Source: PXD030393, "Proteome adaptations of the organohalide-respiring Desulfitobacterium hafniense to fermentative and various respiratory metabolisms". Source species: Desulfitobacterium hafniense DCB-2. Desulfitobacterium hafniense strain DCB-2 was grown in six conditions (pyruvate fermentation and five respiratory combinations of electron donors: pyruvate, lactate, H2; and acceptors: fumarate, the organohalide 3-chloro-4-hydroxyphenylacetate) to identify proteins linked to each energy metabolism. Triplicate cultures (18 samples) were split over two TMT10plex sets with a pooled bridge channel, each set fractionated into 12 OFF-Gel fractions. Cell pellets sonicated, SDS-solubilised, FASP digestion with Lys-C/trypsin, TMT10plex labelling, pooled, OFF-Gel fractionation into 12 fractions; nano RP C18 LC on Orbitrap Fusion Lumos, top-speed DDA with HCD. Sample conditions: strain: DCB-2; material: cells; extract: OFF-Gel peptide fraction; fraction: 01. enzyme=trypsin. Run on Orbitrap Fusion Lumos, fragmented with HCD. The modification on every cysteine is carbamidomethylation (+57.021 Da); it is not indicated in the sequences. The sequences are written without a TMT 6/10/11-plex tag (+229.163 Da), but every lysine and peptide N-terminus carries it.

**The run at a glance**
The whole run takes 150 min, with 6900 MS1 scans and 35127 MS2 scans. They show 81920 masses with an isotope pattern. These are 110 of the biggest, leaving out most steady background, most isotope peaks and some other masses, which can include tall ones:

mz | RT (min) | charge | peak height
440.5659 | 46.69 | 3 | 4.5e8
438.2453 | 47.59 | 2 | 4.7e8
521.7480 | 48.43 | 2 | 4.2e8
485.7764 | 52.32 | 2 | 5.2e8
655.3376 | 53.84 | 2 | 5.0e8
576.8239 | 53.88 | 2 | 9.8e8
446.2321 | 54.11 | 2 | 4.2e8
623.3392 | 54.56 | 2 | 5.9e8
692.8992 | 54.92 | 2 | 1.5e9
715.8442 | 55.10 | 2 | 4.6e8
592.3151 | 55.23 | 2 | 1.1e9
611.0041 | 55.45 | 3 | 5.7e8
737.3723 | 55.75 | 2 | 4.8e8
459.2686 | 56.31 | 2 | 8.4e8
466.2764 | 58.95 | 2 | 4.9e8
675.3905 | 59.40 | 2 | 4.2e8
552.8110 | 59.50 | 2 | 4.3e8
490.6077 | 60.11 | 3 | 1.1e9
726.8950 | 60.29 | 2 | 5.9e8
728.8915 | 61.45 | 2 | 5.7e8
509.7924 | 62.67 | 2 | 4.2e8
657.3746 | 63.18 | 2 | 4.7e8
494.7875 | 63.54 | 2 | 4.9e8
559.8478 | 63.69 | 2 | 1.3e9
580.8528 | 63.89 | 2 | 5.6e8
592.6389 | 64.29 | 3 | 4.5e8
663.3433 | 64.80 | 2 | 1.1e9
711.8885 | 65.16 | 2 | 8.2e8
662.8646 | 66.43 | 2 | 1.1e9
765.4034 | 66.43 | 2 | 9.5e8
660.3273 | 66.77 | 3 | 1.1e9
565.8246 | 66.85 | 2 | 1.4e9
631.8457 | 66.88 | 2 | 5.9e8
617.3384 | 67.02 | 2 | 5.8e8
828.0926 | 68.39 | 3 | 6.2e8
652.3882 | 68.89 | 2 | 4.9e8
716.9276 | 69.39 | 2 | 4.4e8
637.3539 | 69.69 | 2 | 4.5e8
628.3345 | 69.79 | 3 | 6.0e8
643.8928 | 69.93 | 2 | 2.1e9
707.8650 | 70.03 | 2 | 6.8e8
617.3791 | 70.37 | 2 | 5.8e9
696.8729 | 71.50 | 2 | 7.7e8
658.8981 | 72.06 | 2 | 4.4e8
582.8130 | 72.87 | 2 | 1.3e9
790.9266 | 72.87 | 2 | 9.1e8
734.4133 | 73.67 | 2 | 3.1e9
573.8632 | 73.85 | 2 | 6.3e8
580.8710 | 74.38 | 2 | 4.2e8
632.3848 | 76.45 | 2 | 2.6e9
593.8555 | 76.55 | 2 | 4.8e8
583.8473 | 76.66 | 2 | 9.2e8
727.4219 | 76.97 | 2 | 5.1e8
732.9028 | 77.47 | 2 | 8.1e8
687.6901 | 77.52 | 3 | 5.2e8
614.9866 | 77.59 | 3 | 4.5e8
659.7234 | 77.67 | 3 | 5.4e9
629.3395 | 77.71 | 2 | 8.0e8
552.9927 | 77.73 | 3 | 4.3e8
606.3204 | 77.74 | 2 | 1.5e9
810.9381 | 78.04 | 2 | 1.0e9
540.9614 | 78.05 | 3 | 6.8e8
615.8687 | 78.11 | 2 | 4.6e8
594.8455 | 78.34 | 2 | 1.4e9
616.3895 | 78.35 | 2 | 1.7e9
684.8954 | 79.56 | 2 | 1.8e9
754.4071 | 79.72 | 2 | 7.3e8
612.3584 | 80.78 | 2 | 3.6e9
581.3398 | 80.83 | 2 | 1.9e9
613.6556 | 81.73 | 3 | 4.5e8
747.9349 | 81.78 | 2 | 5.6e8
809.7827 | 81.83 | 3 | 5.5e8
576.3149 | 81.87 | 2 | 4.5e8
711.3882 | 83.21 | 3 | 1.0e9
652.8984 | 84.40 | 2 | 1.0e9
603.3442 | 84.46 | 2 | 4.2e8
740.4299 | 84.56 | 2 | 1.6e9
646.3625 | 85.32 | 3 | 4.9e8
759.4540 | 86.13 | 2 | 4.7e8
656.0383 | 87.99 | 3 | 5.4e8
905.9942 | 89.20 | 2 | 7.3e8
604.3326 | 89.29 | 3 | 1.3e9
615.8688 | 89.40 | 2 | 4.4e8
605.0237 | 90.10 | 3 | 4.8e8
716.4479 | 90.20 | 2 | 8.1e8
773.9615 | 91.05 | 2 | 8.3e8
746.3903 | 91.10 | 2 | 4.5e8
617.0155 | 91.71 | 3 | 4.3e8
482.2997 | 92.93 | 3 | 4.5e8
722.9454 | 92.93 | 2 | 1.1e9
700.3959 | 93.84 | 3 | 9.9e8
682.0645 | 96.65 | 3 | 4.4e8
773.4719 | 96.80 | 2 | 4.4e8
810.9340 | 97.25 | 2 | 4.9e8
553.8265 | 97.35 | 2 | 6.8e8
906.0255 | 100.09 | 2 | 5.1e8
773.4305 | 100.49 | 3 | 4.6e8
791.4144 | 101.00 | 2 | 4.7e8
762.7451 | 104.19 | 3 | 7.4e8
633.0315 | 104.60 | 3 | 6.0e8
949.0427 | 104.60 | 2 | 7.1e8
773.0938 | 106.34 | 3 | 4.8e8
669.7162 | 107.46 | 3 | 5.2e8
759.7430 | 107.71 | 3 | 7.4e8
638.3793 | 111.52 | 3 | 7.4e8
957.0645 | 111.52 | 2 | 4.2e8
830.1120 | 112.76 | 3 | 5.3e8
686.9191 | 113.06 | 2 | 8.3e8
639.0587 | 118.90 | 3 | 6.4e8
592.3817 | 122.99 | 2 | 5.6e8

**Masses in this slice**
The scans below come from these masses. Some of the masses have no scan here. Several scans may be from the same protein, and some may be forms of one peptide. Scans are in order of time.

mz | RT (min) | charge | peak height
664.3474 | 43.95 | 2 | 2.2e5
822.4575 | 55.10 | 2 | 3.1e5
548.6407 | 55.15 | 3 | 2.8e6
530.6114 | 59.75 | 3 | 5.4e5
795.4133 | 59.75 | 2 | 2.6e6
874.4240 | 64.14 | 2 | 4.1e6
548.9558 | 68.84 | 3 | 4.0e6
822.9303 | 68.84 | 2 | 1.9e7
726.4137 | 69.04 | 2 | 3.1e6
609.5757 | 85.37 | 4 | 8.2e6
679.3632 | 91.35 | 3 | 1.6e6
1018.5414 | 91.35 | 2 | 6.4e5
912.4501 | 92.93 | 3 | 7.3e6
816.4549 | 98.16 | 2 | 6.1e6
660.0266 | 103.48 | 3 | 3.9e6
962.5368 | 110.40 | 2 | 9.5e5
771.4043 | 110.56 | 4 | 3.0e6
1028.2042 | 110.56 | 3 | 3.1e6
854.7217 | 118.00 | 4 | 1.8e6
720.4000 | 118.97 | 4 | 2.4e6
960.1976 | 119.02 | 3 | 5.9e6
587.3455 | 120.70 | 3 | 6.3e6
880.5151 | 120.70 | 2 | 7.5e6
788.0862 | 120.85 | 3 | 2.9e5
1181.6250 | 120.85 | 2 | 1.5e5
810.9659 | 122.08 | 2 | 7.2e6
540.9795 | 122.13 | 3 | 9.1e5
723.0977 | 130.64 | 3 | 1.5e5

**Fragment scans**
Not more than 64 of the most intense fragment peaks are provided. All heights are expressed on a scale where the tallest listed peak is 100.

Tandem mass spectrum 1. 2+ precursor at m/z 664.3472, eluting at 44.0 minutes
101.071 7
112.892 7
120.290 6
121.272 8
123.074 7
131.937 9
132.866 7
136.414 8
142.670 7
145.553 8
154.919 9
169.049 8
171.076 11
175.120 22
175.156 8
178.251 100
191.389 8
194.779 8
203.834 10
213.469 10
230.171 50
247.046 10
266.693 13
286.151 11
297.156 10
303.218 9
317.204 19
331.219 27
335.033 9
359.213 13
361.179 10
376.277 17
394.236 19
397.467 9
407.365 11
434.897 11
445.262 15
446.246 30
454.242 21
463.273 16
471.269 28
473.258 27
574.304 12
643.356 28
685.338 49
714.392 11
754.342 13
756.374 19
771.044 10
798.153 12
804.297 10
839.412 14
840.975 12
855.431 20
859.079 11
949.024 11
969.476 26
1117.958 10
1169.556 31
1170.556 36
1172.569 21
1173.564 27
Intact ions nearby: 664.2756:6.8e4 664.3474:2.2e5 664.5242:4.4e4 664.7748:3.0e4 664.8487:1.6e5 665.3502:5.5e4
Best hit: ENPDATPAQR (prob. 99%)
Protein: Oligoendopeptidase, M3 family (Dhaf_2943, B8FYP3)
Marked peaks:
- 175.120: y1
- 471.269: y4
- 643.356: y6
- 855.431: y8
- 969.476: y9
- 359.213: b1
- 473.258: b2
- 685.338: b4
- 756.374: b5
- 286.151: y2-NH3
- 454.242: y4-NH3
- 839.412: b6-H2O
- 331.219: a1
- 445.262: a2
- 297.156: internal PAQ
- 101.071: immonium Q
- 230.171: whole tag

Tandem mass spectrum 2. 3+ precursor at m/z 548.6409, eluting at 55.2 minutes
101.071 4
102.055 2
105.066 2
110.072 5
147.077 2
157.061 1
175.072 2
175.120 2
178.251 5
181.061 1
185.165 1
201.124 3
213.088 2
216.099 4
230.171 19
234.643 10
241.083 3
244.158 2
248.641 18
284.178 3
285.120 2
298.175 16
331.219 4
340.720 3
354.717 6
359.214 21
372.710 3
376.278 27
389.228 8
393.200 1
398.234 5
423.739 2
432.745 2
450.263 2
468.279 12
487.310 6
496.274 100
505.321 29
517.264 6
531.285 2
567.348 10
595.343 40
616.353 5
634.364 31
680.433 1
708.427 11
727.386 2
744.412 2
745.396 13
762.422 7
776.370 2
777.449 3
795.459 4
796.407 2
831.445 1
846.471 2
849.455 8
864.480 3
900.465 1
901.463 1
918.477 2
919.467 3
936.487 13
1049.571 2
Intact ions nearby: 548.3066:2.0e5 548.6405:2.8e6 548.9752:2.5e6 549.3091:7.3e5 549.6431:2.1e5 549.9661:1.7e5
Best hit: EHVLSSQEEK (prob. 99%)
Protein: Oligopeptidase F (Dhaf_3050, B8G012)
Marked peaks:
- 376.278: y1
- 505.321: y2
- 634.364: y3
- 762.422: y4
- 849.455: y5
- 936.487: y6
- 1049.571: y7
- 359.214: b1
- 496.274: b2
- 248.641: b2++
- 595.343: b3
- 298.175: b3++
- 708.427: b4
- 354.717: b4++
- 795.459: b5
- 398.234: b5++
- 487.310: y2-H2O
- 244.158: y2-H2O++
- 616.353: y3-H2O
- 744.412: y4-H2O
- 745.396: y4-NH3
- 372.710: y4-H2O++
- 831.445: y5-H2O
- 918.477: y6-H2O
- 919.467: y6-NH3
- 777.449: b5-H2O
- 389.228: b5-H2O++
- 864.480: b6-H2O
- 432.745: b6-H2O++
- 331.219: a1
- 468.279: a2
- 567.348: a3
- 680.433: a4
- 147.077: internal SS-CO
- 157.061: internal SS-H2O
- 175.072: internal SS
- 201.124: internal LS
- 216.099: internal SQ
- 101.071: immonium Q
- 102.055: immonium E
- 110.072: immonium H
- 230.171: whole tag

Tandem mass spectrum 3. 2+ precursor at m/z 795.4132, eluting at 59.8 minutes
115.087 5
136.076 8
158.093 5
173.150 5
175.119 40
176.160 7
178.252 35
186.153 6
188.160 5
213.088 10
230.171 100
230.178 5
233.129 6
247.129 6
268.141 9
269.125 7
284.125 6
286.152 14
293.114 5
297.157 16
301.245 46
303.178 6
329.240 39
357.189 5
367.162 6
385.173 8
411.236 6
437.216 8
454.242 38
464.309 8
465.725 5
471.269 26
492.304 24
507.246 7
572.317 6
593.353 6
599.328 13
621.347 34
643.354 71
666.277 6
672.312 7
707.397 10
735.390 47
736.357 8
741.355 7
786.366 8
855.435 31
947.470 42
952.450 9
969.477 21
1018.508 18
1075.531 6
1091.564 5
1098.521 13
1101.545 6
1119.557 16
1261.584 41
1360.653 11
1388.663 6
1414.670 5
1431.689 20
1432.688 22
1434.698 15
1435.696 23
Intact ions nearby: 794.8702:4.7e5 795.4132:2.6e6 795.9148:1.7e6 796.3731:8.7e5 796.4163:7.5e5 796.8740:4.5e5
Against scan 1, the neutral mass is about 262.13 Da heavier. Shared peaks include that scan's y1, y4, y6, y8 and y9. Shifted by that mass: that scan's b1 to 621.347 (b3 here), b2 to 735.390 (b4 here), b4 to 947.470 (b6 here), b5 to 1018.508 (b7 here).
Best hit: VYENPDATPAQR (prob. 99%)
Protein: Oligoendopeptidase, M3 family (Dhaf_2943, B8FYP3)
Marked peaks:
- 175.119: y1
- 303.178: y2
- 471.269: y4
- 572.317: y5
- 643.354: y6
- 855.435: y8
- 969.477: y9
- 1098.521: y10
- 1261.584: y11
- 329.240: b1
- 492.304: b2
- 621.347: b3
- 735.390: b4
- 947.470: b6
- 1018.508: b7
- 1119.557: b8
- 158.093: y1-NH3
- 286.152: y2-NH3
- 357.189: y3-NH3
- 454.242: y4-NH3
- 741.355: y7-NH3
- 952.450: y9-NH3
- 1101.545: b8-H2O
- 301.245: a1
- 464.309: a2
- 593.353: a3
- 707.397: a4
- 1091.564: a8
- 213.088: internal PD
- 284.125: internal PDA
- 293.114: internal YE
- 297.157: internal PAQ
- 385.173: internal PDAT
- 136.076: immonium Y
- 230.171: whole tag

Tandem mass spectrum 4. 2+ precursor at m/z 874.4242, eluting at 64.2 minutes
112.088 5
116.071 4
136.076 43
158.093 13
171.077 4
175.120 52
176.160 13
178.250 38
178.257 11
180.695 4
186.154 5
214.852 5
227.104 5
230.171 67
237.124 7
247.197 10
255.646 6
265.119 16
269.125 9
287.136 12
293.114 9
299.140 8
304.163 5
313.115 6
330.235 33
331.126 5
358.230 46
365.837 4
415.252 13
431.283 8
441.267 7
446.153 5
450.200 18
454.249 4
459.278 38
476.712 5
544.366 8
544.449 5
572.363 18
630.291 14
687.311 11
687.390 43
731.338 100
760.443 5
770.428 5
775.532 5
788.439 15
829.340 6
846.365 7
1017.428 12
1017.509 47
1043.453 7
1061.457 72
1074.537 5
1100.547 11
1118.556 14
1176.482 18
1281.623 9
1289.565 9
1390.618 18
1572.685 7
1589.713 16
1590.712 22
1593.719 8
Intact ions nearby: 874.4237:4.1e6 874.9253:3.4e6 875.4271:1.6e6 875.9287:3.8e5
Best hit: QTIDTNDTYYER (prob. 99%)
Protein: Oligoendopeptidase, M3 family (Dhaf_2943, B8FYP3)
Marked peaks:
- 175.120: y1
- 304.163: y2
- 630.291: y4
- 731.338: y5
- 846.365: y6
- 1061.457: y8
- 1176.482: y9
- 1289.565: y10
- 1390.618: y11
- 358.230: b1
- 459.278: b2
- 572.363: b3
- 687.390: b4
- 788.439: b5
- 1017.509: b7
- 1118.556: b8
- 1281.623: b9
- 158.093: y1-NH3
- 287.136: y2-NH3
- 450.200: y3-NH3
- 829.340: y6-NH3
- 1043.453: y8-H2O
- 441.267: b2-H2O
- 770.428: b5-H2O
- 1100.547: b8-H2O
- 330.235: a1
- 431.283: a2
- 544.366: a3
- 760.443: a5
- 237.124: internal TY-CO
- 265.119: internal TY
- 293.114: internal YE
- 313.115: internal DTN-H2O
- 331.126: internal DTN
- 446.153: internal DTND
- 112.088: immonium R-NH3
- 136.076: immonium Y
- 230.171: whole tag

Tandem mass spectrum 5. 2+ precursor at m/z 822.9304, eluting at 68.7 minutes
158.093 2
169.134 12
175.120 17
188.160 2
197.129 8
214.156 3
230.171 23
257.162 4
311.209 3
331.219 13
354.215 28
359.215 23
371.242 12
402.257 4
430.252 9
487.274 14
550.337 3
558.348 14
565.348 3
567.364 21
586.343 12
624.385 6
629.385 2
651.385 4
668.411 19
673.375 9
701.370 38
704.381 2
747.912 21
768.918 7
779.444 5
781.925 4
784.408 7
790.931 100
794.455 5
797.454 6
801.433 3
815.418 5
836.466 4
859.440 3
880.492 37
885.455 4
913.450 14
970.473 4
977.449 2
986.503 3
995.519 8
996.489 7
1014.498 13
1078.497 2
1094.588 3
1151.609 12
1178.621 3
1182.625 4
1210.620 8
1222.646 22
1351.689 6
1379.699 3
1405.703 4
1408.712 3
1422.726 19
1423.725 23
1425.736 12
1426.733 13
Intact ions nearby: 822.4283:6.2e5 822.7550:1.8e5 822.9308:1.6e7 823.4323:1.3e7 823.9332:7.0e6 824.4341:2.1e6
Best hit: EAGVDM(ox)ETPVPVR (prob. 99%)
Protein: Oligopeptidase F (Dhaf_3050, B8G012)
Marked peaks:
- 175.120: y1
- 371.242: y3
- 567.364: y5
- 668.411: y6
- 797.454: y7
- 359.215: b1
- 430.252: b2
- 487.274: b3
- 586.343: b4
- 701.370: b5
- 977.449: b7
- 1078.497: b8
- 158.093: y1-NH3
- 257.162: y2-NH3
- 354.215: y3-NH3
- 550.337: y5-NH3
- 651.385: y6-NH3
- 779.444: y7-H2O
- 880.492: y8-CH4SO
- 995.519: y9-CH4SO
- 1094.588: y10-CH4SO
- 1151.609: y11-CH4SO
- 1222.646: y12-CH4SO
- 784.408: b6-CH4SO
- 913.450: b7-CH4SO
- 1014.498: b8-CH4SO
- 1210.620: b10-CH4SO
- 331.219: a1
- 402.257: a2
- 558.348: a4
- 673.375: a5
- 790.931: prec-CH4SO++
- 230.171: whole tag

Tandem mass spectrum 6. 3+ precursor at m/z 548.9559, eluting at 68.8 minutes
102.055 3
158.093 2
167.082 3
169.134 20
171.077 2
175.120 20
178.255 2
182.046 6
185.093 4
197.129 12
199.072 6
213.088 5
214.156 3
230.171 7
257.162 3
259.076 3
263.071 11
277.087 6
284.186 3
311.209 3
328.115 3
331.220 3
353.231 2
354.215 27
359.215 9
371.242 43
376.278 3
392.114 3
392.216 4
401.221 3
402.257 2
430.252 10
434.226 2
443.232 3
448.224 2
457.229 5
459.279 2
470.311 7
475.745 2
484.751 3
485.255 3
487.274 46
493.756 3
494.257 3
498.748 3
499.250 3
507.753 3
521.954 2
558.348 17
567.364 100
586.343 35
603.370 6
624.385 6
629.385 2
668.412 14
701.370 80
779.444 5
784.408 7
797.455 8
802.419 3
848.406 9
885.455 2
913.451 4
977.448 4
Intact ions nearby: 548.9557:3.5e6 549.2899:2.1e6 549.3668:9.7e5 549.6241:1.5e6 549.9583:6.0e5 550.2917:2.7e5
The same neutral mass as scan 5, at another charge and at about the same time. Shared peaks include that scan's b4, b5, b7, y1, y3, y5, y6 and y7.
Best hit: EAGVDM(ox)ETPVPVR (prob. 99%)
Protein: Oligopeptidase F (Dhaf_3050, B8G012)
Marked peaks:
- 175.120: y1
- 371.242: y3
- 470.311: y4
- 567.364: y5
- 284.186: y5++
- 668.412: y6
- 797.455: y7
- 359.215: b1
- 430.252: b2
- 487.274: b3
- 586.343: b4
- 701.370: b5
- 848.406: b6
- 977.448: b7
- 158.093: y1-NH3
- 257.162: y2-NH3
- 353.231: y3-H2O
- 354.215: y3-NH3
- 779.444: y7-H2O
- 784.408: b6-CH4SO
- 913.451: b7-CH4SO
- 331.220: a1
- 402.257: a2
- 459.279: a3
- 558.348: a4
- 169.134: internal PV-CO
- 197.129: internal PV
- 259.076: internal M(ox)E-H2O
- 263.071: internal DM(ox)
- 277.087: internal M(ox)E
- 392.114: internal DM(ox)E
- 102.055: immonium E
- 230.171: whole tag

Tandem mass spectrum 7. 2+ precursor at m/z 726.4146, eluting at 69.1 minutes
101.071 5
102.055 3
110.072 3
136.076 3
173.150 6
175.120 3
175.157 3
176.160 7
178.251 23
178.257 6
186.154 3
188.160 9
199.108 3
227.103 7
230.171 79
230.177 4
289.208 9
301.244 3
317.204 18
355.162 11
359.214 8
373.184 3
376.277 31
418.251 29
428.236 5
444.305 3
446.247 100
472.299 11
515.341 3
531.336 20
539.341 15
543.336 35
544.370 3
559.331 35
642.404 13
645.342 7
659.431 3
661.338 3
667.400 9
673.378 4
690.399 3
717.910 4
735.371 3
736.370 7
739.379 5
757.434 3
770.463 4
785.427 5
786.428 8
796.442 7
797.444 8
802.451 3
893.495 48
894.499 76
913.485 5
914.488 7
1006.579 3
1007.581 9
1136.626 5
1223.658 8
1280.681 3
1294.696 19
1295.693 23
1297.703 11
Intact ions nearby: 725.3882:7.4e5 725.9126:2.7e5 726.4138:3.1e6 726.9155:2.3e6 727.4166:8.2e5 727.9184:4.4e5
Best hit: SEIPEQYK (prob. 99%)
Protein: Oligopeptidase F (Dhaf_3050, B8G012)
Marked peaks:
- 376.277: y1
- 539.341: y2
- 667.400: y3
- 796.442: y4
- 893.495: y5
- 1006.579: y6
- 317.204: b1
- 446.247: b2
- 559.331: b3
- 785.427: b5
- 913.485: b6
- 428.236: b2-H2O
- 289.208: a1
- 418.251: a2
- 531.336: a3
- 757.434: a5
- 199.108: internal PE-CO
- 227.103: internal PE
- 355.162: internal PEQ
- 101.071: immonium Q
- 102.055: immonium E
- 136.076: immonium Y
- 230.171: whole tag

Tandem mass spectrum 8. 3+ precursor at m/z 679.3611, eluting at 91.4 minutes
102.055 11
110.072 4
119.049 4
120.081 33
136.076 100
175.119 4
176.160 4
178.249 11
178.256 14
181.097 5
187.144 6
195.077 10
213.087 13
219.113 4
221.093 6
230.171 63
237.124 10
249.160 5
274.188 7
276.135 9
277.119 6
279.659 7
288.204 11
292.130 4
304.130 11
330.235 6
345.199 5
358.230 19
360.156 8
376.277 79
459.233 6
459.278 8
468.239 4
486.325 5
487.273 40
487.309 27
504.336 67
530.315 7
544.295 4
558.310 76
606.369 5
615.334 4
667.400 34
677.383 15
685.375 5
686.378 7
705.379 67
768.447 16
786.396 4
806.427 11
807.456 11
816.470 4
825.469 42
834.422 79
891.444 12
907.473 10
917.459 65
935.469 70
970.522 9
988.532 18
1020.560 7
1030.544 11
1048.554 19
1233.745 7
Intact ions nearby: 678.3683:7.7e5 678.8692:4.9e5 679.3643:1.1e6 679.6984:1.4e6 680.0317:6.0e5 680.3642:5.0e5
Best hit: QEAFETLYGTYQK (prob. 90%)
Protein: Oligopeptidase F (Dhaf_3050, B8G012)
Marked peaks:
- 376.277: y1
- 504.336: y2
- 667.400: y3
- 768.447: y4
- 825.469: y5
- 988.532: y6
- 358.230: b1
- 487.273: b2
- 558.310: b3
- 705.379: b4
- 834.422: b5
- 935.469: b6
- 1048.554: b7
- 486.325: y2-H2O
- 487.309: y2-NH3
- 807.456: y5-H2O
- 970.522: y6-H2O
- 917.459: b6-H2O
- 1030.544: b7-H2O
- 330.235: a1
- 459.278: a2
- 530.315: a3
- 677.383: a4
- 806.427: a5
- 907.473: a6
- 1020.560: a7
- 219.113: internal AF
- 221.093: internal YG
- 277.119: internal FE
- 292.130: internal YQ
- 102.055: immonium E
- 120.081: immonium F
- 136.076: immonium Y
- 230.171: whole tag

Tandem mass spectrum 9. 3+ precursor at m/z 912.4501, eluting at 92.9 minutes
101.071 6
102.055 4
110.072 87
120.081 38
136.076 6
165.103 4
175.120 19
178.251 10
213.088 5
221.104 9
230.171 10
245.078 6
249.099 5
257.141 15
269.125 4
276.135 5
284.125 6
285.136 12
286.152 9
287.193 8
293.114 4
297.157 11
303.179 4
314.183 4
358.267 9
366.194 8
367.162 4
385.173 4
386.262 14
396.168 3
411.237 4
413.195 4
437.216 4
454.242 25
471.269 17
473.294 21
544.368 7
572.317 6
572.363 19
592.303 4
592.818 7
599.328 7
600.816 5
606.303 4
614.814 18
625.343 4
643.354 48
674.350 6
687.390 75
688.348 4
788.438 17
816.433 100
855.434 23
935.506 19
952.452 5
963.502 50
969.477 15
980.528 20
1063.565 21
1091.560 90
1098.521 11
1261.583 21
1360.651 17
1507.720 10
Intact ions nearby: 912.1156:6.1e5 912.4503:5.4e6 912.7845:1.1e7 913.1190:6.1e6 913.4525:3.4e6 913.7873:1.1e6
Compared with scan 3, the neutral mass is about 1145.52 Da heavier. Recurring here: scan 3's y2, y4, y5, y6, y8, y9, y10 and y11.
Best hit: GVSVDEFQHFVYENPDATPAQR (prob. 99%)
Protein: Oligoendopeptidase, M3 family (Dhaf_2943, B8FYP3)
Marked peaks:
- 175.120: y1
- 303.179: y2
- 471.269: y4
- 572.317: y5
- 643.354: y6
- 855.434: y8
- 969.477: y9
- 1098.521: y10
- 1261.583: y11
- 1360.651: y12
- 1507.720: y13
- 287.193: b1
- 386.262: b2
- 473.294: b3
- 572.363: b4
- 687.390: b5
- 816.433: b6
- 963.502: b7
- 1091.560: b8
- 614.814: b9++
- 688.348: b10++
- 286.152: y2-NH3
- 454.242: y4-NH3
- 625.343: y6-H2O
- 952.452: y9-NH3
- 606.303: b9-NH3++
- 358.267: a2
- 544.368: a4
- 788.438: a6
- 935.506: a7
- 1063.565: a8
- 213.088: internal PD
- 245.078: internal DE
- 257.141: internal HF-CO
- 276.135: internal FQ
- 284.125: internal PDA
- 285.136: internal HF
- 293.114: internal YE
- 297.157: internal PAQ
- 385.173: internal PDAT
- 413.195: internal FQH
- 101.071: immonium Q
- 102.055: immonium E
- 110.072: immonium H
- 120.081: immonium F
- 136.076: immonium Y
- 230.171: whole tag

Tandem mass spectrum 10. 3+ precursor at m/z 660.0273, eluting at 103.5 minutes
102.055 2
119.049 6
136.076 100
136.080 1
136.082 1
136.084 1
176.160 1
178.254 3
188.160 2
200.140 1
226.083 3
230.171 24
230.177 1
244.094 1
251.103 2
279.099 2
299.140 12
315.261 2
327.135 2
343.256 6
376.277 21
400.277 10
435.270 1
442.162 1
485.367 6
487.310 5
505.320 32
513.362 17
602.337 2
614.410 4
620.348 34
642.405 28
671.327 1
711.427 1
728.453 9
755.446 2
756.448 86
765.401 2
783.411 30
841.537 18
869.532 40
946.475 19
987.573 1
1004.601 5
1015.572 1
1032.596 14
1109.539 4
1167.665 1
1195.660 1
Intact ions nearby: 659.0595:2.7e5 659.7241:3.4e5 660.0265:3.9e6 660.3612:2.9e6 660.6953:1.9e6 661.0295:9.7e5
Best hit: LGLENLYYYDEK (prob. 99%)
Protein: Oligoendopeptidase, M3 family (Dhaf_2943, B8FYP3)
Marked peaks:
- 376.277: y1
- 505.320: y2
- 620.348: y3
- 783.411: y4
- 946.475: y5
- 1109.539: y6
- 343.256: b1
- 400.277: b2
- 513.362: b3
- 642.405: b4
- 756.448: b5
- 869.532: b6
- 1032.596: b7
- 1195.660: b8
- 487.310: y2-H2O
- 602.337: y3-H2O
- 765.401: y4-H2O
- 1015.572: b7-NH3
- 315.261: a1
- 485.367: a3
- 614.410: a4
- 728.453: a5
- 841.537: a6
- 1004.601: a7
- 1167.665: a8
- 226.083: internal EN-H2O
- 244.094: internal EN
- 251.103: internal YD-CO
- 279.099: internal YD
- 299.140: internal YY-CO
- 327.135: internal YY
- 442.162: internal YYD
- 102.055: immonium E
- 136.076: immonium Y
- 230.171: whole tag

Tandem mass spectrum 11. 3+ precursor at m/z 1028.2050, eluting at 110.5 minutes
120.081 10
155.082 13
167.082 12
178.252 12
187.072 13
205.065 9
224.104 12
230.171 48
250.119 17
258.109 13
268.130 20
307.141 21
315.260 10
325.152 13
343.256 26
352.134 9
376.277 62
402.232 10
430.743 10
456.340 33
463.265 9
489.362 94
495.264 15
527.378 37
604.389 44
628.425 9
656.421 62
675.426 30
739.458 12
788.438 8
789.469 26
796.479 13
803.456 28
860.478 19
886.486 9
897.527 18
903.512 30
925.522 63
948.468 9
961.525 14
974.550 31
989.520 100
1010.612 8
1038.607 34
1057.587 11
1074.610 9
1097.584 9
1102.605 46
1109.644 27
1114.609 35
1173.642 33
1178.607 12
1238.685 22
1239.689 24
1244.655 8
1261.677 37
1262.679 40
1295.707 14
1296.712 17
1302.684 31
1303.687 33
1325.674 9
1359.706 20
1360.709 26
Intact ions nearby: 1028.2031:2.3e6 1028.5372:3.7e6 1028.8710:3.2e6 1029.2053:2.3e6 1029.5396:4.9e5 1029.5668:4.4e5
Best hit: LLAEM(ox)GEIAEGPSTIFGM(ox)ANNADLK (prob. 99%)
Protein: Oligopeptidase F (Dhaf_3050, B8G012)
Marked peaks:
- 376.277: y1
- 489.362: y2
- 604.389: y3
- 675.426: y4
- 789.469: y5
- 903.512: y6
- 974.550: y7
- 1178.607: y9
- 1325.674: y10
- 343.256: b1
- 456.340: b2
- 527.378: b3
- 656.421: b4
- 803.456: b5
- 860.478: b6
- 989.520: b7
- 1102.605: b8
- 1173.642: b9
- 1302.684: b10
- 1359.706: b11
- 886.486: y6-NH3
- 1057.587: y8-CH4SO
- 1114.609: y9-CH4SO
- 1261.677: y10-CH4SO
- 739.458: b5-CH4SO
- 796.479: b6-CH4SO
- 925.522: b7-CH4SO
- 1038.607: b8-CH4SO
- 1109.644: b9-CH4SO
- 1238.685: b10-CH4SO
- 1295.707: b11-CH4SO
- 315.260: a1
- 628.425: a4
- 961.525: a7
- 1074.610: a8
- 155.082: internal GP
- 187.072: internal GE
- 205.065: internal M(ox)G
- 258.109: internal AEG
- 352.134: internal FGM(ox)
- 120.081: immonium F
- 230.171: whole tag
- 1239.689: b10-CH4SO isotope
- 1262.679: y10-CH4SO isotope
- 1296.712: b11-CH4SO isotope
- 1303.687: b10 isotope
- 1360.709: b11 isotope

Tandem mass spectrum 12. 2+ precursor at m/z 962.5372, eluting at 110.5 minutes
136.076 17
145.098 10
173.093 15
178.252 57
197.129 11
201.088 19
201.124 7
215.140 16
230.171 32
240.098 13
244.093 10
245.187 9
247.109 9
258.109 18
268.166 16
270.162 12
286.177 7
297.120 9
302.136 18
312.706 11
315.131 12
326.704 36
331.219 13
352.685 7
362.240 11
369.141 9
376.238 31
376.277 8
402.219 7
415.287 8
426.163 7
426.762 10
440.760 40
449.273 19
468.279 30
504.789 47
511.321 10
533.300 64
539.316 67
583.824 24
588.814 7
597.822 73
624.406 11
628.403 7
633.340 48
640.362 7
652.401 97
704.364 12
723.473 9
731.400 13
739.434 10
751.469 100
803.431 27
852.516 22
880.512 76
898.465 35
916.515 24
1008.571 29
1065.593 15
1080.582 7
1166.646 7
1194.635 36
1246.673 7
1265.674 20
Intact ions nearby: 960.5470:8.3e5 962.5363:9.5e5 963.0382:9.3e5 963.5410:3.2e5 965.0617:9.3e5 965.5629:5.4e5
Best hit: THALVEQGEALTAELL (prob. 99%)
Protein: Oligopeptidase F (Dhaf_3050, B8G012)
Marked peaks:
- 245.187: y2
- 331.219: b1
- 468.279: b2
- 539.316: b3
- 652.401: b4
- 751.469: b5
- 880.512: b6
- 1008.571: b7
- 1065.593: b8
- 533.300: b8++
- 1194.635: b9
- 597.822: b9++
- 1265.674: b10
- 633.340: b10++
- 588.814: b9-H2O++
- 731.400: b12-H2O++
- 511.321: a3
- 624.406: a4
- 723.473: a5
- 852.516: a6
- 1166.646: a9
- 145.098: internal TA-CO
- 173.093: internal TA
- 197.129: internal LT-H2O
- 201.088: internal EA
- 215.140: internal LT
- 240.098: internal EQ-H2O
- 258.109: internal EQ
- 268.166: internal ALT-H2O
- 286.177: internal ALT
- 297.120: internal EQG-H2O
- 302.136: internal TAE
- 315.131: internal EQG
- 230.171: whole tag

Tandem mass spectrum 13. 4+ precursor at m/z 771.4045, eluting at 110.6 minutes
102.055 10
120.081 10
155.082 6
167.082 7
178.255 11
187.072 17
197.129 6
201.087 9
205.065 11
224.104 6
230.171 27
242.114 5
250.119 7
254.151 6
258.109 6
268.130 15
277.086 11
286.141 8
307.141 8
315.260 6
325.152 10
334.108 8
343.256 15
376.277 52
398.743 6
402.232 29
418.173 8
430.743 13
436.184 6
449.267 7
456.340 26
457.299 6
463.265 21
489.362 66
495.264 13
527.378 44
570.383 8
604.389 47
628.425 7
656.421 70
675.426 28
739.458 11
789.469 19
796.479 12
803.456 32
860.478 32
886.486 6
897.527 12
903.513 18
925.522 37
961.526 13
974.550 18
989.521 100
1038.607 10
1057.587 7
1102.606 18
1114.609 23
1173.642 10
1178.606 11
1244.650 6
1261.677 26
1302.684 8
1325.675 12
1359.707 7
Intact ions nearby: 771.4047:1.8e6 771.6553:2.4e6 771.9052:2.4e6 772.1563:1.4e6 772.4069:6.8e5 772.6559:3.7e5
The same neutral mass as scan 11, at another charge and at about the same time. The peaks in common include scan 11's y2, y3, y4, y5, y6, y7, y9 and y10.
Best hit: LLAEM(ox)GEIAEGPSTIFGM(ox)ANNADLK (prob. 99%)
Protein: Oligopeptidase F (Dhaf_3050, B8G012)
Marked peaks:
- 376.277: y1
- 489.362: y2
- 604.389: y3
- 675.426: y4
- 789.469: y5
- 903.513: y6
- 974.550: y7
- 1178.606: y9
- 1325.675: y10
- 343.256: b1
- 456.340: b2
- 527.378: b3
- 656.421: b4
- 803.456: b5
- 860.478: b6
- 989.521: b7
- 1102.606: b8
- 1173.642: b9
- 1302.684: b10
- 1359.707: b11
- 886.486: y6-NH3
- 1057.587: y8-CH4SO
- 1114.609: y9-CH4SO
- 1261.677: y10-CH4SO
- 739.458: b5-CH4SO
- 796.479: b6-CH4SO
- 925.522: b7-CH4SO
- 1038.607: b8-CH4SO
- 315.260: a1
- 628.425: a4
- 961.526: a7
- 155.082: internal GP
- 187.072: internal GE
- 201.087: internal AE
- 205.065: internal M(ox)G
- 224.104: internal GPS-H2O
- 242.114: internal GPS
- 258.109: internal AEG
- 268.130: internal PST-H2O
- 277.086: internal EM(ox)
- 286.141: internal PST
- 334.108: internal EM(ox)G
- 102.055: immonium E
- 120.081: immonium F
- 230.171: whole tag

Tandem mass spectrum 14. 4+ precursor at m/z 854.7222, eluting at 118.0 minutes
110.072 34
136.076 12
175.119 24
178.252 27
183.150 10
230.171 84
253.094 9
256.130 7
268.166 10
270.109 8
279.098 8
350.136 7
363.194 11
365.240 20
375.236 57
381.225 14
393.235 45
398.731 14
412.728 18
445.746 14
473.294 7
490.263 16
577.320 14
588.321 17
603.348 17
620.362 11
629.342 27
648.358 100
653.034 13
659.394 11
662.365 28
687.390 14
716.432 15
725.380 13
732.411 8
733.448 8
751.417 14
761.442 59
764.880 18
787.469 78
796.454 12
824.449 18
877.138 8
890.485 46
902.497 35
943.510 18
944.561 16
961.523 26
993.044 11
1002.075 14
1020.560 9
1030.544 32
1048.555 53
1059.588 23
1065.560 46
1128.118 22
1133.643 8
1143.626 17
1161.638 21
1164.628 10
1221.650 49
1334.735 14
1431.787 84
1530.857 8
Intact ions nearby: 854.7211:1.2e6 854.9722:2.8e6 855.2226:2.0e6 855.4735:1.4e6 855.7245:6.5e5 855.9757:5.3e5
Best hit: YPSAIEASLHDDKVPLGVYDALIDTVR (prob. 99%)
Protein: Oligopeptidase F (Dhaf_3050, B8G012)
Marked peaks:
- 175.119: y1
- 375.236: y3
- 490.263: y4
- 603.348: y5
- 716.432: y6
- 787.469: y7
- 902.497: y8
- 1065.560: y9
- 1164.628: y10
- 1221.650: y11
- 1334.735: y12
- 1431.787: y13
- 1530.857: y14
- 944.561: y15++
- 1002.075: y16++
- 1059.588: y17++
- 1128.118: y18++
- 393.235: b1
- 577.320: b3
- 648.358: b4
- 761.442: b5
- 890.485: b6
- 961.523: b7
- 1048.555: b8
- 1161.638: b9
- 764.880: b12++
- 943.510: b13++
- 629.342: b13+++
- 993.044: b14++
- 662.365: b14+++
- 732.411: b16+++
- 751.417: b17+++
- 877.138: b20+++
- 1030.544: b8-H2O
- 1143.626: b9-H2O
- 365.240: a1
- 620.362: a4
- 733.448: a5
- 1020.560: a8
- 1133.643: a9
- 253.094: internal HD
- 256.130: internal PSA
- 268.166: internal PLG
- 279.098: internal YD
- 350.136: internal YDA
- 473.294: internal DK
- 588.321: internal DDK
- 687.390: internal DDKV
- 725.380: internal HDDK
- 110.072: immonium H
- 136.076: immonium Y
- 230.171: whole tag

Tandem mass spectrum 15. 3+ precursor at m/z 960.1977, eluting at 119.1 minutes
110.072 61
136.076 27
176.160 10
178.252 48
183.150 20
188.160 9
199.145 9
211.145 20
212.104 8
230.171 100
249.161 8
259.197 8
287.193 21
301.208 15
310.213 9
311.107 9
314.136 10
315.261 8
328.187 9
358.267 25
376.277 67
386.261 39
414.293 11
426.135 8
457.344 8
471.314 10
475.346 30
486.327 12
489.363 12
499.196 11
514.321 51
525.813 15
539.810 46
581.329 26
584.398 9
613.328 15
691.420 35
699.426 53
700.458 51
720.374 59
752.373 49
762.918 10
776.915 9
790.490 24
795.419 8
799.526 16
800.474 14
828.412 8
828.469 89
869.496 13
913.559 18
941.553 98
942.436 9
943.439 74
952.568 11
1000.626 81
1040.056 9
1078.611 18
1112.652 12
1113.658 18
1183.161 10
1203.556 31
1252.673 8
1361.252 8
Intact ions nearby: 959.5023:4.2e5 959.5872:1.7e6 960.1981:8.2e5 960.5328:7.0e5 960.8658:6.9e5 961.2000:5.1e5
Best hit: ALGLDELHM(ox)YDIYVPIVSEVK (prob. 99%)
Protein: Oligopeptidase F (Dhaf_3050, B8G012)
Marked peaks:
- 376.277: y1
- 475.346: y2
- 691.420: y4
- 790.490: y5
- 1000.626: y7
- 301.208: b1
- 414.293: b2
- 471.314: b3
- 584.398: b4
- 699.426: b5
- 828.469: b6
- 941.553: b7
- 1078.611: b8
- 539.810: b8++
- 613.328: b9++
- 752.373: b11++
- 358.267: y1-H2O
- 800.474: a6
- 913.559: a7
- 183.150: internal PI-CO
- 211.145: internal PI
- 310.213: internal VPI
- 311.107: internal M(ox)Y
- 426.135: internal M(ox)YD
- 110.072: immonium H
- 136.076: immonium Y
- 230.171: whole tag

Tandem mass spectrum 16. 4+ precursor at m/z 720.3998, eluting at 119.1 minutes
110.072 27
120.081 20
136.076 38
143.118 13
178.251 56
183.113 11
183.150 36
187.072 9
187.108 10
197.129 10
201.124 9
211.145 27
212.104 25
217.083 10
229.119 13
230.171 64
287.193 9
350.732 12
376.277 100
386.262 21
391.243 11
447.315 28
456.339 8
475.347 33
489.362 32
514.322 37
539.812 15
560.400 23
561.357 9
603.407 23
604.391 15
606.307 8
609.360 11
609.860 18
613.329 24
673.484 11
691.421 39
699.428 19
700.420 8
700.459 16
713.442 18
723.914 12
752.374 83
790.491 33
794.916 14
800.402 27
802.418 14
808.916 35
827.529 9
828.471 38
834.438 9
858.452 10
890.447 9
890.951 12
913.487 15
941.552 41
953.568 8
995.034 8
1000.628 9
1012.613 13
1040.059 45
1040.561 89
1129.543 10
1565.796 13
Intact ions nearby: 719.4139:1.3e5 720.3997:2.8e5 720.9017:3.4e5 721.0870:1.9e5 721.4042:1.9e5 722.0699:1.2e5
Same neutral mass as scan 15, at another charge and at about the same time. Shared peaks include that scan's b8++, b9++, b11++, y1, y2, y4, y5 and y7.
Best hit: ALGLDELHM(ox)YDIYVPIVSEVK (prob. 99%)
Protein: Oligopeptidase F (Dhaf_3050, B8G012)
Marked peaks:
- 376.277: y1
- 475.347: y2
- 604.391: y3
- 691.421: y4
- 790.491: y5
- 1000.628: y7
- 699.428: b5
- 828.471: b6
- 941.552: b7
- 539.812: b8++
- 613.329: b9++
- 752.374: b11++
- 808.916: b12++
- 890.447: b13++
- 110.072: immonium H
- 136.076: immonium Y
- 230.171: whole tag
- 890.951: b13++ isotope

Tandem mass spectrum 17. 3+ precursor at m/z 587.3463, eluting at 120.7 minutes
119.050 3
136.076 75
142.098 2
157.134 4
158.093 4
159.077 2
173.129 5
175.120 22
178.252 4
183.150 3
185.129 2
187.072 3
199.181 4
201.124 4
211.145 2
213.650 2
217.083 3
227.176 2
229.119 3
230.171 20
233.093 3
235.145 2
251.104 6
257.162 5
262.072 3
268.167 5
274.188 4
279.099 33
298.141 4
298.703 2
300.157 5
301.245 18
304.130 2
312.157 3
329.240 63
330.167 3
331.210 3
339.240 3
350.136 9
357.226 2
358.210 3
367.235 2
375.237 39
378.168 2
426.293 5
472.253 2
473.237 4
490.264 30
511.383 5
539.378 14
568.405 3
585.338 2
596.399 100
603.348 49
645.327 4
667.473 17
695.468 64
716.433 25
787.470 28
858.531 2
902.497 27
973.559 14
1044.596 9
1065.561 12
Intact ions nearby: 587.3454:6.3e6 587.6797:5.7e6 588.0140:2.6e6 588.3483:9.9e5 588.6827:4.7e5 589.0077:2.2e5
Against scan 14, the neutral mass is about 1655.84 Da lighter. The peaks in common include that scan's y1, y3, y4, y5, y6, y7, y8 and y9.
Best hit: VPLGVYDALIDTVR (prob. 99%)
Protein: Oligopeptidase F (Dhaf_3050, B8G012)
Marked peaks:
- 175.120: y1
- 274.188: y2
- 375.237: y3
- 490.264: y4
- 603.348: y5
- 716.433: y6
- 787.470: y7
- 902.497: y8
- 1065.561: y9
- 329.240: b1
- 426.293: b2
- 539.378: b3
- 596.399: b4
- 695.468: b5
- 858.531: b6
- 973.559: b7
- 1044.596: b8
- 158.093: y1-NH3
- 257.162: y2-NH3
- 357.226: y3-H2O
- 358.210: y3-NH3
- 472.253: y4-H2O
- 473.237: y4-NH3
- 585.338: y5-H2O
- 301.245: a1
- 511.383: a3
- 568.405: a4
- 667.473: a5
- 157.134: internal AL-CO
- 159.077: internal DA-CO
- 173.129: internal TV-CO
- 183.150: internal PL-CO
- 185.129: internal AL
- 187.072: internal DA
- 199.181: internal LI-CO
- 201.124: internal TV
- 211.145: internal PL
- 217.083: internal DT
- 227.176: internal LI
- 229.119: internal ID
- 251.104: internal YD-CO
- 268.167: internal PLG
- 279.099: internal YD
- 300.157: internal DAL
- 312.157: internal IDT-H2O
- 330.167: internal IDT
- 350.136: internal YDA
- 367.235: internal PLGV
- 378.168: internal VYD
- 645.327: internal PLGVYD
- 136.076: immonium Y
- 230.171: whole tag

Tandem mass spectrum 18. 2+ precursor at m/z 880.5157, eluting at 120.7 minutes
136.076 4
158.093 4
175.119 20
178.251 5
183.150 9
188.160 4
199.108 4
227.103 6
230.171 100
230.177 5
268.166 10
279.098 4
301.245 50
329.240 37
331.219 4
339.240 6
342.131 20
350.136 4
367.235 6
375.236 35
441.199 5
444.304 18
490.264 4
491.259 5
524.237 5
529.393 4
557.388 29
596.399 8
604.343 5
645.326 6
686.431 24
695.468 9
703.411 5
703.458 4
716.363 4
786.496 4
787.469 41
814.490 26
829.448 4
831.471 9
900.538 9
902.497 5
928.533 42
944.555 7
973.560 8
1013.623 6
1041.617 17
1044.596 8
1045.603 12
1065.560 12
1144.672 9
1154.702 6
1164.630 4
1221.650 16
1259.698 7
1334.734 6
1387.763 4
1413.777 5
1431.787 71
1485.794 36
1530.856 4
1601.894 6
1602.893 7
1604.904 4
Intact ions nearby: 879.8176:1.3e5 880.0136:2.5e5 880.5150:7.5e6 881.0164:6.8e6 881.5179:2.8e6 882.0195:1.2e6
Same neutral mass as scan 17, in a different charge state and at about the same time. Recurring here: that scan's b7, b8, y1, y3, y4, y7, y8 and y9.
Best hit: VPLGVYDALIDTVR (prob. 99%)
Protein: Oligopeptidase F (Dhaf_3050, B8G012)
Marked peaks:
- 175.119: y1
- 375.236: y3
- 490.264: y4
- 787.469: y7
- 902.497: y8
- 1065.560: y9
- 1164.630: y10
- 1221.650: y11
- 1334.734: y12
- 1431.787: y13
- 329.240: b1
- 596.399: b4
- 695.468: b5
- 973.560: b7
- 1044.596: b8
- 158.093: y1-NH3
- 1413.777: y13-H2O
- 301.245: a1
- 268.166: internal PLG
- 350.136: internal YDA
- 367.235: internal PLGV
- 645.326: internal PLGVYD
- 136.076: immonium Y
- 230.171: whole tag
Likely also present: TLIEQNLIPEDVTIQVLTQSR (3+, m/z 880.50): b2 444.304, y4 491.259, b3 557.388, y5 604.343, b4 686.431, y6 703.411, b5 814.490, y7 831.471, b6 928.533, y8 944.555, b7 1041.617, y9 1045.603, y10 1144.672, b8 1154.702, y11 1259.698, y13 1485.794

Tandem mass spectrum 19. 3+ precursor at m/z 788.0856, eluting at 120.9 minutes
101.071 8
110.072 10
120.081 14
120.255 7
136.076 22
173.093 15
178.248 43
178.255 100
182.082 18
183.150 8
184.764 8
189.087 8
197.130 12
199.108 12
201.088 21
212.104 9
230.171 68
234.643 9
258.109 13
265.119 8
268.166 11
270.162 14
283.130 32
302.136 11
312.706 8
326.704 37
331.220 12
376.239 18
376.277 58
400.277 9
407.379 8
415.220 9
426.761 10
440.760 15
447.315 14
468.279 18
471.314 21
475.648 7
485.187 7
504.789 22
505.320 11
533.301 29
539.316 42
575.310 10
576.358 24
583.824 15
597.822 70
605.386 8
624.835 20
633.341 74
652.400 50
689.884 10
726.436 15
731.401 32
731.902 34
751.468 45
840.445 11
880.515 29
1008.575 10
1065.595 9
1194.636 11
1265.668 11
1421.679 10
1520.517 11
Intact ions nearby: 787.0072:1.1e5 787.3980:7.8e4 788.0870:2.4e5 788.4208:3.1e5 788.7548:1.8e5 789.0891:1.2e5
Against scan 12, the neutral mass is about 438.18 Da heavier. The peaks in common include scan 12's b6, b7, b8, b8++, b9, b9++, b10 and b10++.
Best hit: THALVEQGEALTAELLSSTY (prob. 99%)
Protein: Oligopeptidase F (Dhaf_3050, B8G012)
Marked peaks:
- 182.082: y1
- 283.130: y2
- 331.220: b1
- 468.279: b2
- 234.643: b2++
- 539.316: b3
- 270.162: b3++
- 652.400: b4
- 326.704: b4++
- 751.468: b5
- 376.239: b5++
- 880.515: b6
- 440.760: b6++
- 1008.575: b7
- 504.789: b7++
- 1065.595: b8
- 533.301: b8++
- 1194.636: b9
- 597.822: b9++
- 1265.668: b10
- 633.341: b10++
- 689.884: b11++
- 840.445: b14++
- 265.119: y2-H2O
- 731.401: b12-H2O++
- 173.093: internal TA
- 189.087: internal ST
- 201.088: internal EA
- 258.109: internal EQ
- 302.136: internal TAE
- 415.220: internal EALT
- 101.071: immonium Q
- 110.072: immonium H
- 136.076: immonium Y
- 230.171: whole tag
- 731.902: b12-H2O++ isotope

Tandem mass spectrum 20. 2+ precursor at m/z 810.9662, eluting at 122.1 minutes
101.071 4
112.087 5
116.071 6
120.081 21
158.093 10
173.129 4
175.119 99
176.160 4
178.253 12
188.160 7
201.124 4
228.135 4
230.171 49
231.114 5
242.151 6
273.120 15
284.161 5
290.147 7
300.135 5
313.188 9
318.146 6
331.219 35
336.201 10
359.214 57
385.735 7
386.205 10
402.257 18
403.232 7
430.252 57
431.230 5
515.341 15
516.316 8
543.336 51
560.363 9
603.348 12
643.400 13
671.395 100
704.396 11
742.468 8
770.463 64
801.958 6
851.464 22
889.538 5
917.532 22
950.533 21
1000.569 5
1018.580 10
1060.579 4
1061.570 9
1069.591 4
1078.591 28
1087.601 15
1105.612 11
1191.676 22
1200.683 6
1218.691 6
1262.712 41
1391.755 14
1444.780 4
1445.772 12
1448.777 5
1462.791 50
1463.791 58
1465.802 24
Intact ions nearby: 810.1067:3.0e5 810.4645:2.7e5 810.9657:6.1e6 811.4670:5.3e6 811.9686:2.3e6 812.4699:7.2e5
Best hit: EALQVFTSLLDR (prob. 99%)
Protein: Oligopeptidase F (Dhaf_3050, B8G012)
Marked peaks:
- 175.119: y1
- 290.147: y2
- 403.232: y3
- 516.316: y4
- 603.348: y5
- 704.396: y6
- 851.464: y7
- 950.533: y8
- 1078.591: y9
- 1191.676: y10
- 1262.712: y11
- 359.214: b1
- 430.252: b2
- 543.336: b3
- 671.395: b4
- 770.463: b5
- 917.532: b6
- 1018.580: b7
- 1105.612: b8
- 1218.691: b9
- 158.093: y1-NH3
- 273.120: y2-NH3
- 386.205: y3-NH3
- 1060.579: y9-H2O
- 1061.570: y9-NH3
- 1000.569: b7-H2O
- 1087.601: b8-H2O
- 1200.683: b9-H2O
- 331.219: a1
- 402.257: a2
- 515.341: a3
- 643.400: a4
- 742.468: a5
- 889.538: a6
- 801.958: prec-H2O++
- 173.129: internal SL-CO
- 201.124: internal SL
- 228.135: internal QV
- 242.151: internal LQ
- 313.188: internal ALQ
- 101.071: immonium Q
- 112.087: immonium R-NH3
- 120.081: immonium F
- 230.171: whole tag

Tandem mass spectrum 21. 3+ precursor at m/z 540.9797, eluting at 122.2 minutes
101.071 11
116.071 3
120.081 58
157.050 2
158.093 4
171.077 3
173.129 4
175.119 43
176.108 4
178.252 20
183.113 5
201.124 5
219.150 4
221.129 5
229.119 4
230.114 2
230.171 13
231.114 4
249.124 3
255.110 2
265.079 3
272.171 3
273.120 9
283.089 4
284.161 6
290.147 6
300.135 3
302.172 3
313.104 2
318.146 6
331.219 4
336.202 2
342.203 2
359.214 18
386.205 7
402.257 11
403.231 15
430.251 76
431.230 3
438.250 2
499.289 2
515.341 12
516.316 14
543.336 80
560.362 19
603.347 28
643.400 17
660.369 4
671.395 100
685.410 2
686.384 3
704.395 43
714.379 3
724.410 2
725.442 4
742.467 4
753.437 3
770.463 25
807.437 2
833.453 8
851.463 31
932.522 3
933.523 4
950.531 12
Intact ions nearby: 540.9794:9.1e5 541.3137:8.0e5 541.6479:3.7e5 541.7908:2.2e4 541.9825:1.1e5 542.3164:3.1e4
The same neutral mass as scan 20, at another charge and at about the same time. Recurring here: that scan's y1, y2, y3, y4, y5, y6, y7 and y8.
Best hit: EALQVFTSLLDR (prob. 99%)
Protein: Oligopeptidase F (Dhaf_3050, B8G012)
Marked peaks:
- 175.119: y1
- 290.147: y2
- 403.231: y3
- 516.316: y4
- 603.347: y5
- 704.395: y6
- 851.463: y7
- 950.531: y8
- 359.214: b1
- 430.251: b2
- 543.336: b3
- 671.395: b4
- 770.463: b5
- 158.093: y1-NH3
- 273.120: y2-NH3
- 386.205: y3-NH3
- 499.289: y4-NH3
- 686.384: y6-H2O
- 833.453: y7-H2O
- 932.522: y8-H2O
- 753.437: b5-NH3
- 331.219: a1
- 402.257: a2
- 515.341: a3
- 643.400: a4
- 742.467: a5
- 173.129: internal SL-CO
- 183.113: internal SL-H2O
- 201.124: internal SL
- 221.129: internal FT-CO
- 229.119: internal LD
- 231.114: internal FT-H2O
- 249.124: internal FT
- 284.161: internal TSL-H2O
- 302.172: internal TSL
- 342.203: internal LLD
- 101.071: immonium Q
- 120.081: immonium F
- 230.171: whole tag

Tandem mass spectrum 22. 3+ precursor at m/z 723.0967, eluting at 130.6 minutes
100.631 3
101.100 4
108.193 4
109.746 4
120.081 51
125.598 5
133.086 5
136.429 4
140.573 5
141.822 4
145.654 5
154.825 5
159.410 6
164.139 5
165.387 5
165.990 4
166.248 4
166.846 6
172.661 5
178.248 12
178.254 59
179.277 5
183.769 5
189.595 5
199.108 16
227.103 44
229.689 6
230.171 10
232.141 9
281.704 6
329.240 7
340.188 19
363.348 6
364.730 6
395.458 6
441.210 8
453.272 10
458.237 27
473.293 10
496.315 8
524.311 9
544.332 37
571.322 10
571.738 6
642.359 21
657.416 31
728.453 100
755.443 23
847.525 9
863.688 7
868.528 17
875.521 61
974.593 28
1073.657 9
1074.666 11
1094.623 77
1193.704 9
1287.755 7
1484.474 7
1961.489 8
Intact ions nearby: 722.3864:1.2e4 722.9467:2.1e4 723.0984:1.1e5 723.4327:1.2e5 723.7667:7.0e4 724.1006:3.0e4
Best hit: VGSALAFVVPEILALPEGR (prob. 99%)
Protein: Oligopeptidase F (Dhaf_3050, B8G012)
Marked peaks:
- 232.141: y2
- 458.237: y4
- 571.322: y5
- 642.359: y6
- 755.443: y7
- 868.528: y8
- 1094.623: y10
- 329.240: b1
- 473.293: b3
- 544.332: b4
- 657.416: b5
- 728.453: b6
- 875.521: b7
- 974.593: b8
- 1073.657: b9
- 441.210: y4-NH3
- 847.525: a7
- 199.108: internal PE-CO
- 227.103: internal PE
- 340.188: internal PEI
- 453.272: internal PEIL
- 524.311: internal PEILA
- 120.081: immonium F
- 230.171: whole tag
- 1074.666: b9 isotope

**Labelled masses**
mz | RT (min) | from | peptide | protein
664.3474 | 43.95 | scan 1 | ENPDATPAQR | Oligoendopeptidase, M3 family (B8FYP3)
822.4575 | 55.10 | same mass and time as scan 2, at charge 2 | EHVLSSQEEK | Oligopeptidase F (B8G012)
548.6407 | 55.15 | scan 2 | EHVLSSQEEK | Oligopeptidase F (B8G012)
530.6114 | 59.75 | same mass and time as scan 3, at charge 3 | VYENPDATPAQR | Oligoendopeptidase, M3 family (B8FYP3)
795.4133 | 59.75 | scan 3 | VYENPDATPAQR | Oligoendopeptidase, M3 family (B8FYP3)
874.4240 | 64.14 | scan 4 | QTIDTNDTYYER | Oligoendopeptidase, M3 family (B8FYP3)
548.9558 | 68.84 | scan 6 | EAGVDM(ox)ETPVPVR | Oligopeptidase F (B8G012)
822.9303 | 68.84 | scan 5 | EAGVDM(ox)ETPVPVR | Oligopeptidase F (B8G012)
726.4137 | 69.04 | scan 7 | SEIPEQYK | Oligopeptidase F (B8G012)
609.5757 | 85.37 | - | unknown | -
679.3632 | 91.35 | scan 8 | QEAFETLYGTYQK | Oligopeptidase F (B8G012)
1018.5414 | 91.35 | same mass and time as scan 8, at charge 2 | QEAFETLYGTYQK | Oligopeptidase F (B8G012)
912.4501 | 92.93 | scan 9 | GVSVDEFQHFVYENPDATPAQR | Oligoendopeptidase, M3 family (B8FYP3)
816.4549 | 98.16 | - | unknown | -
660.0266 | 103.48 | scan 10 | LGLENLYYYDEK | Oligoendopeptidase, M3 family (B8FYP3)
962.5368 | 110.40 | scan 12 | THALVEQGEALTAELL | Oligopeptidase F (B8G012)
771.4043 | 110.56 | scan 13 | LLAEM(ox)GEIAEGPSTIFGM(ox)ANNADLK | Oligopeptidase F (B8G012)
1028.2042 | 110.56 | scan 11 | LLAEM(ox)GEIAEGPSTIFGM(ox)ANNADLK | Oligopeptidase F (B8G012)
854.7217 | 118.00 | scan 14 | YPSAIEASLHDDKVPLGVYDALIDTVR | Oligopeptidase F (B8G012)
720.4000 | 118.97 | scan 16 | ALGLDELHM(ox)YDIYVPIVSEVK | Oligopeptidase F (B8G012)
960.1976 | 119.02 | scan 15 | ALGLDELHM(ox)YDIYVPIVSEVK | Oligopeptidase F (B8G012)
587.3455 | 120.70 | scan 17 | VPLGVYDALIDTVR | Oligopeptidase F (B8G012)
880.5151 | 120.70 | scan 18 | VPLGVYDALIDTVR | Oligopeptidase F (B8G012)
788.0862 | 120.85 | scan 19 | THALVEQGEALTAELLSSTY | Oligopeptidase F (B8G012)
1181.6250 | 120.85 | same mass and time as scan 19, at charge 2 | THALVEQGEALTAELLSSTY | Oligopeptidase F (B8G012)
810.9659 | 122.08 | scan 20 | EALQVFTSLLDR | Oligopeptidase F (B8G012)
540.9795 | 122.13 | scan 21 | EALQVFTSLLDR | Oligopeptidase F (B8G012)
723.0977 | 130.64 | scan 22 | VGSALAFVVPEILALPEGR | Oligopeptidase F (B8G012)

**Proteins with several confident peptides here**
- Scans 1, 3, 4, 9 and 10: 5 peptides of Oligoendopeptidase, M3 family (Dhaf_2943, B8FYP3). These scans cover residues 61-72, 259-270 and 424-445 of its 564 residues.
- Scans 2, 5, 6, 7, 8, 11, 12, 13, 14, 15, 16, 17, 18, 19, 20, 21 and 22: 12 peptides of Oligopeptidase F (Dhaf_3050, B8G012). These scans cover residues 10-17, 106-124, 150-184, 216-228, 253-279, 295-315, 471-490 and 570-594 of its 599 residues.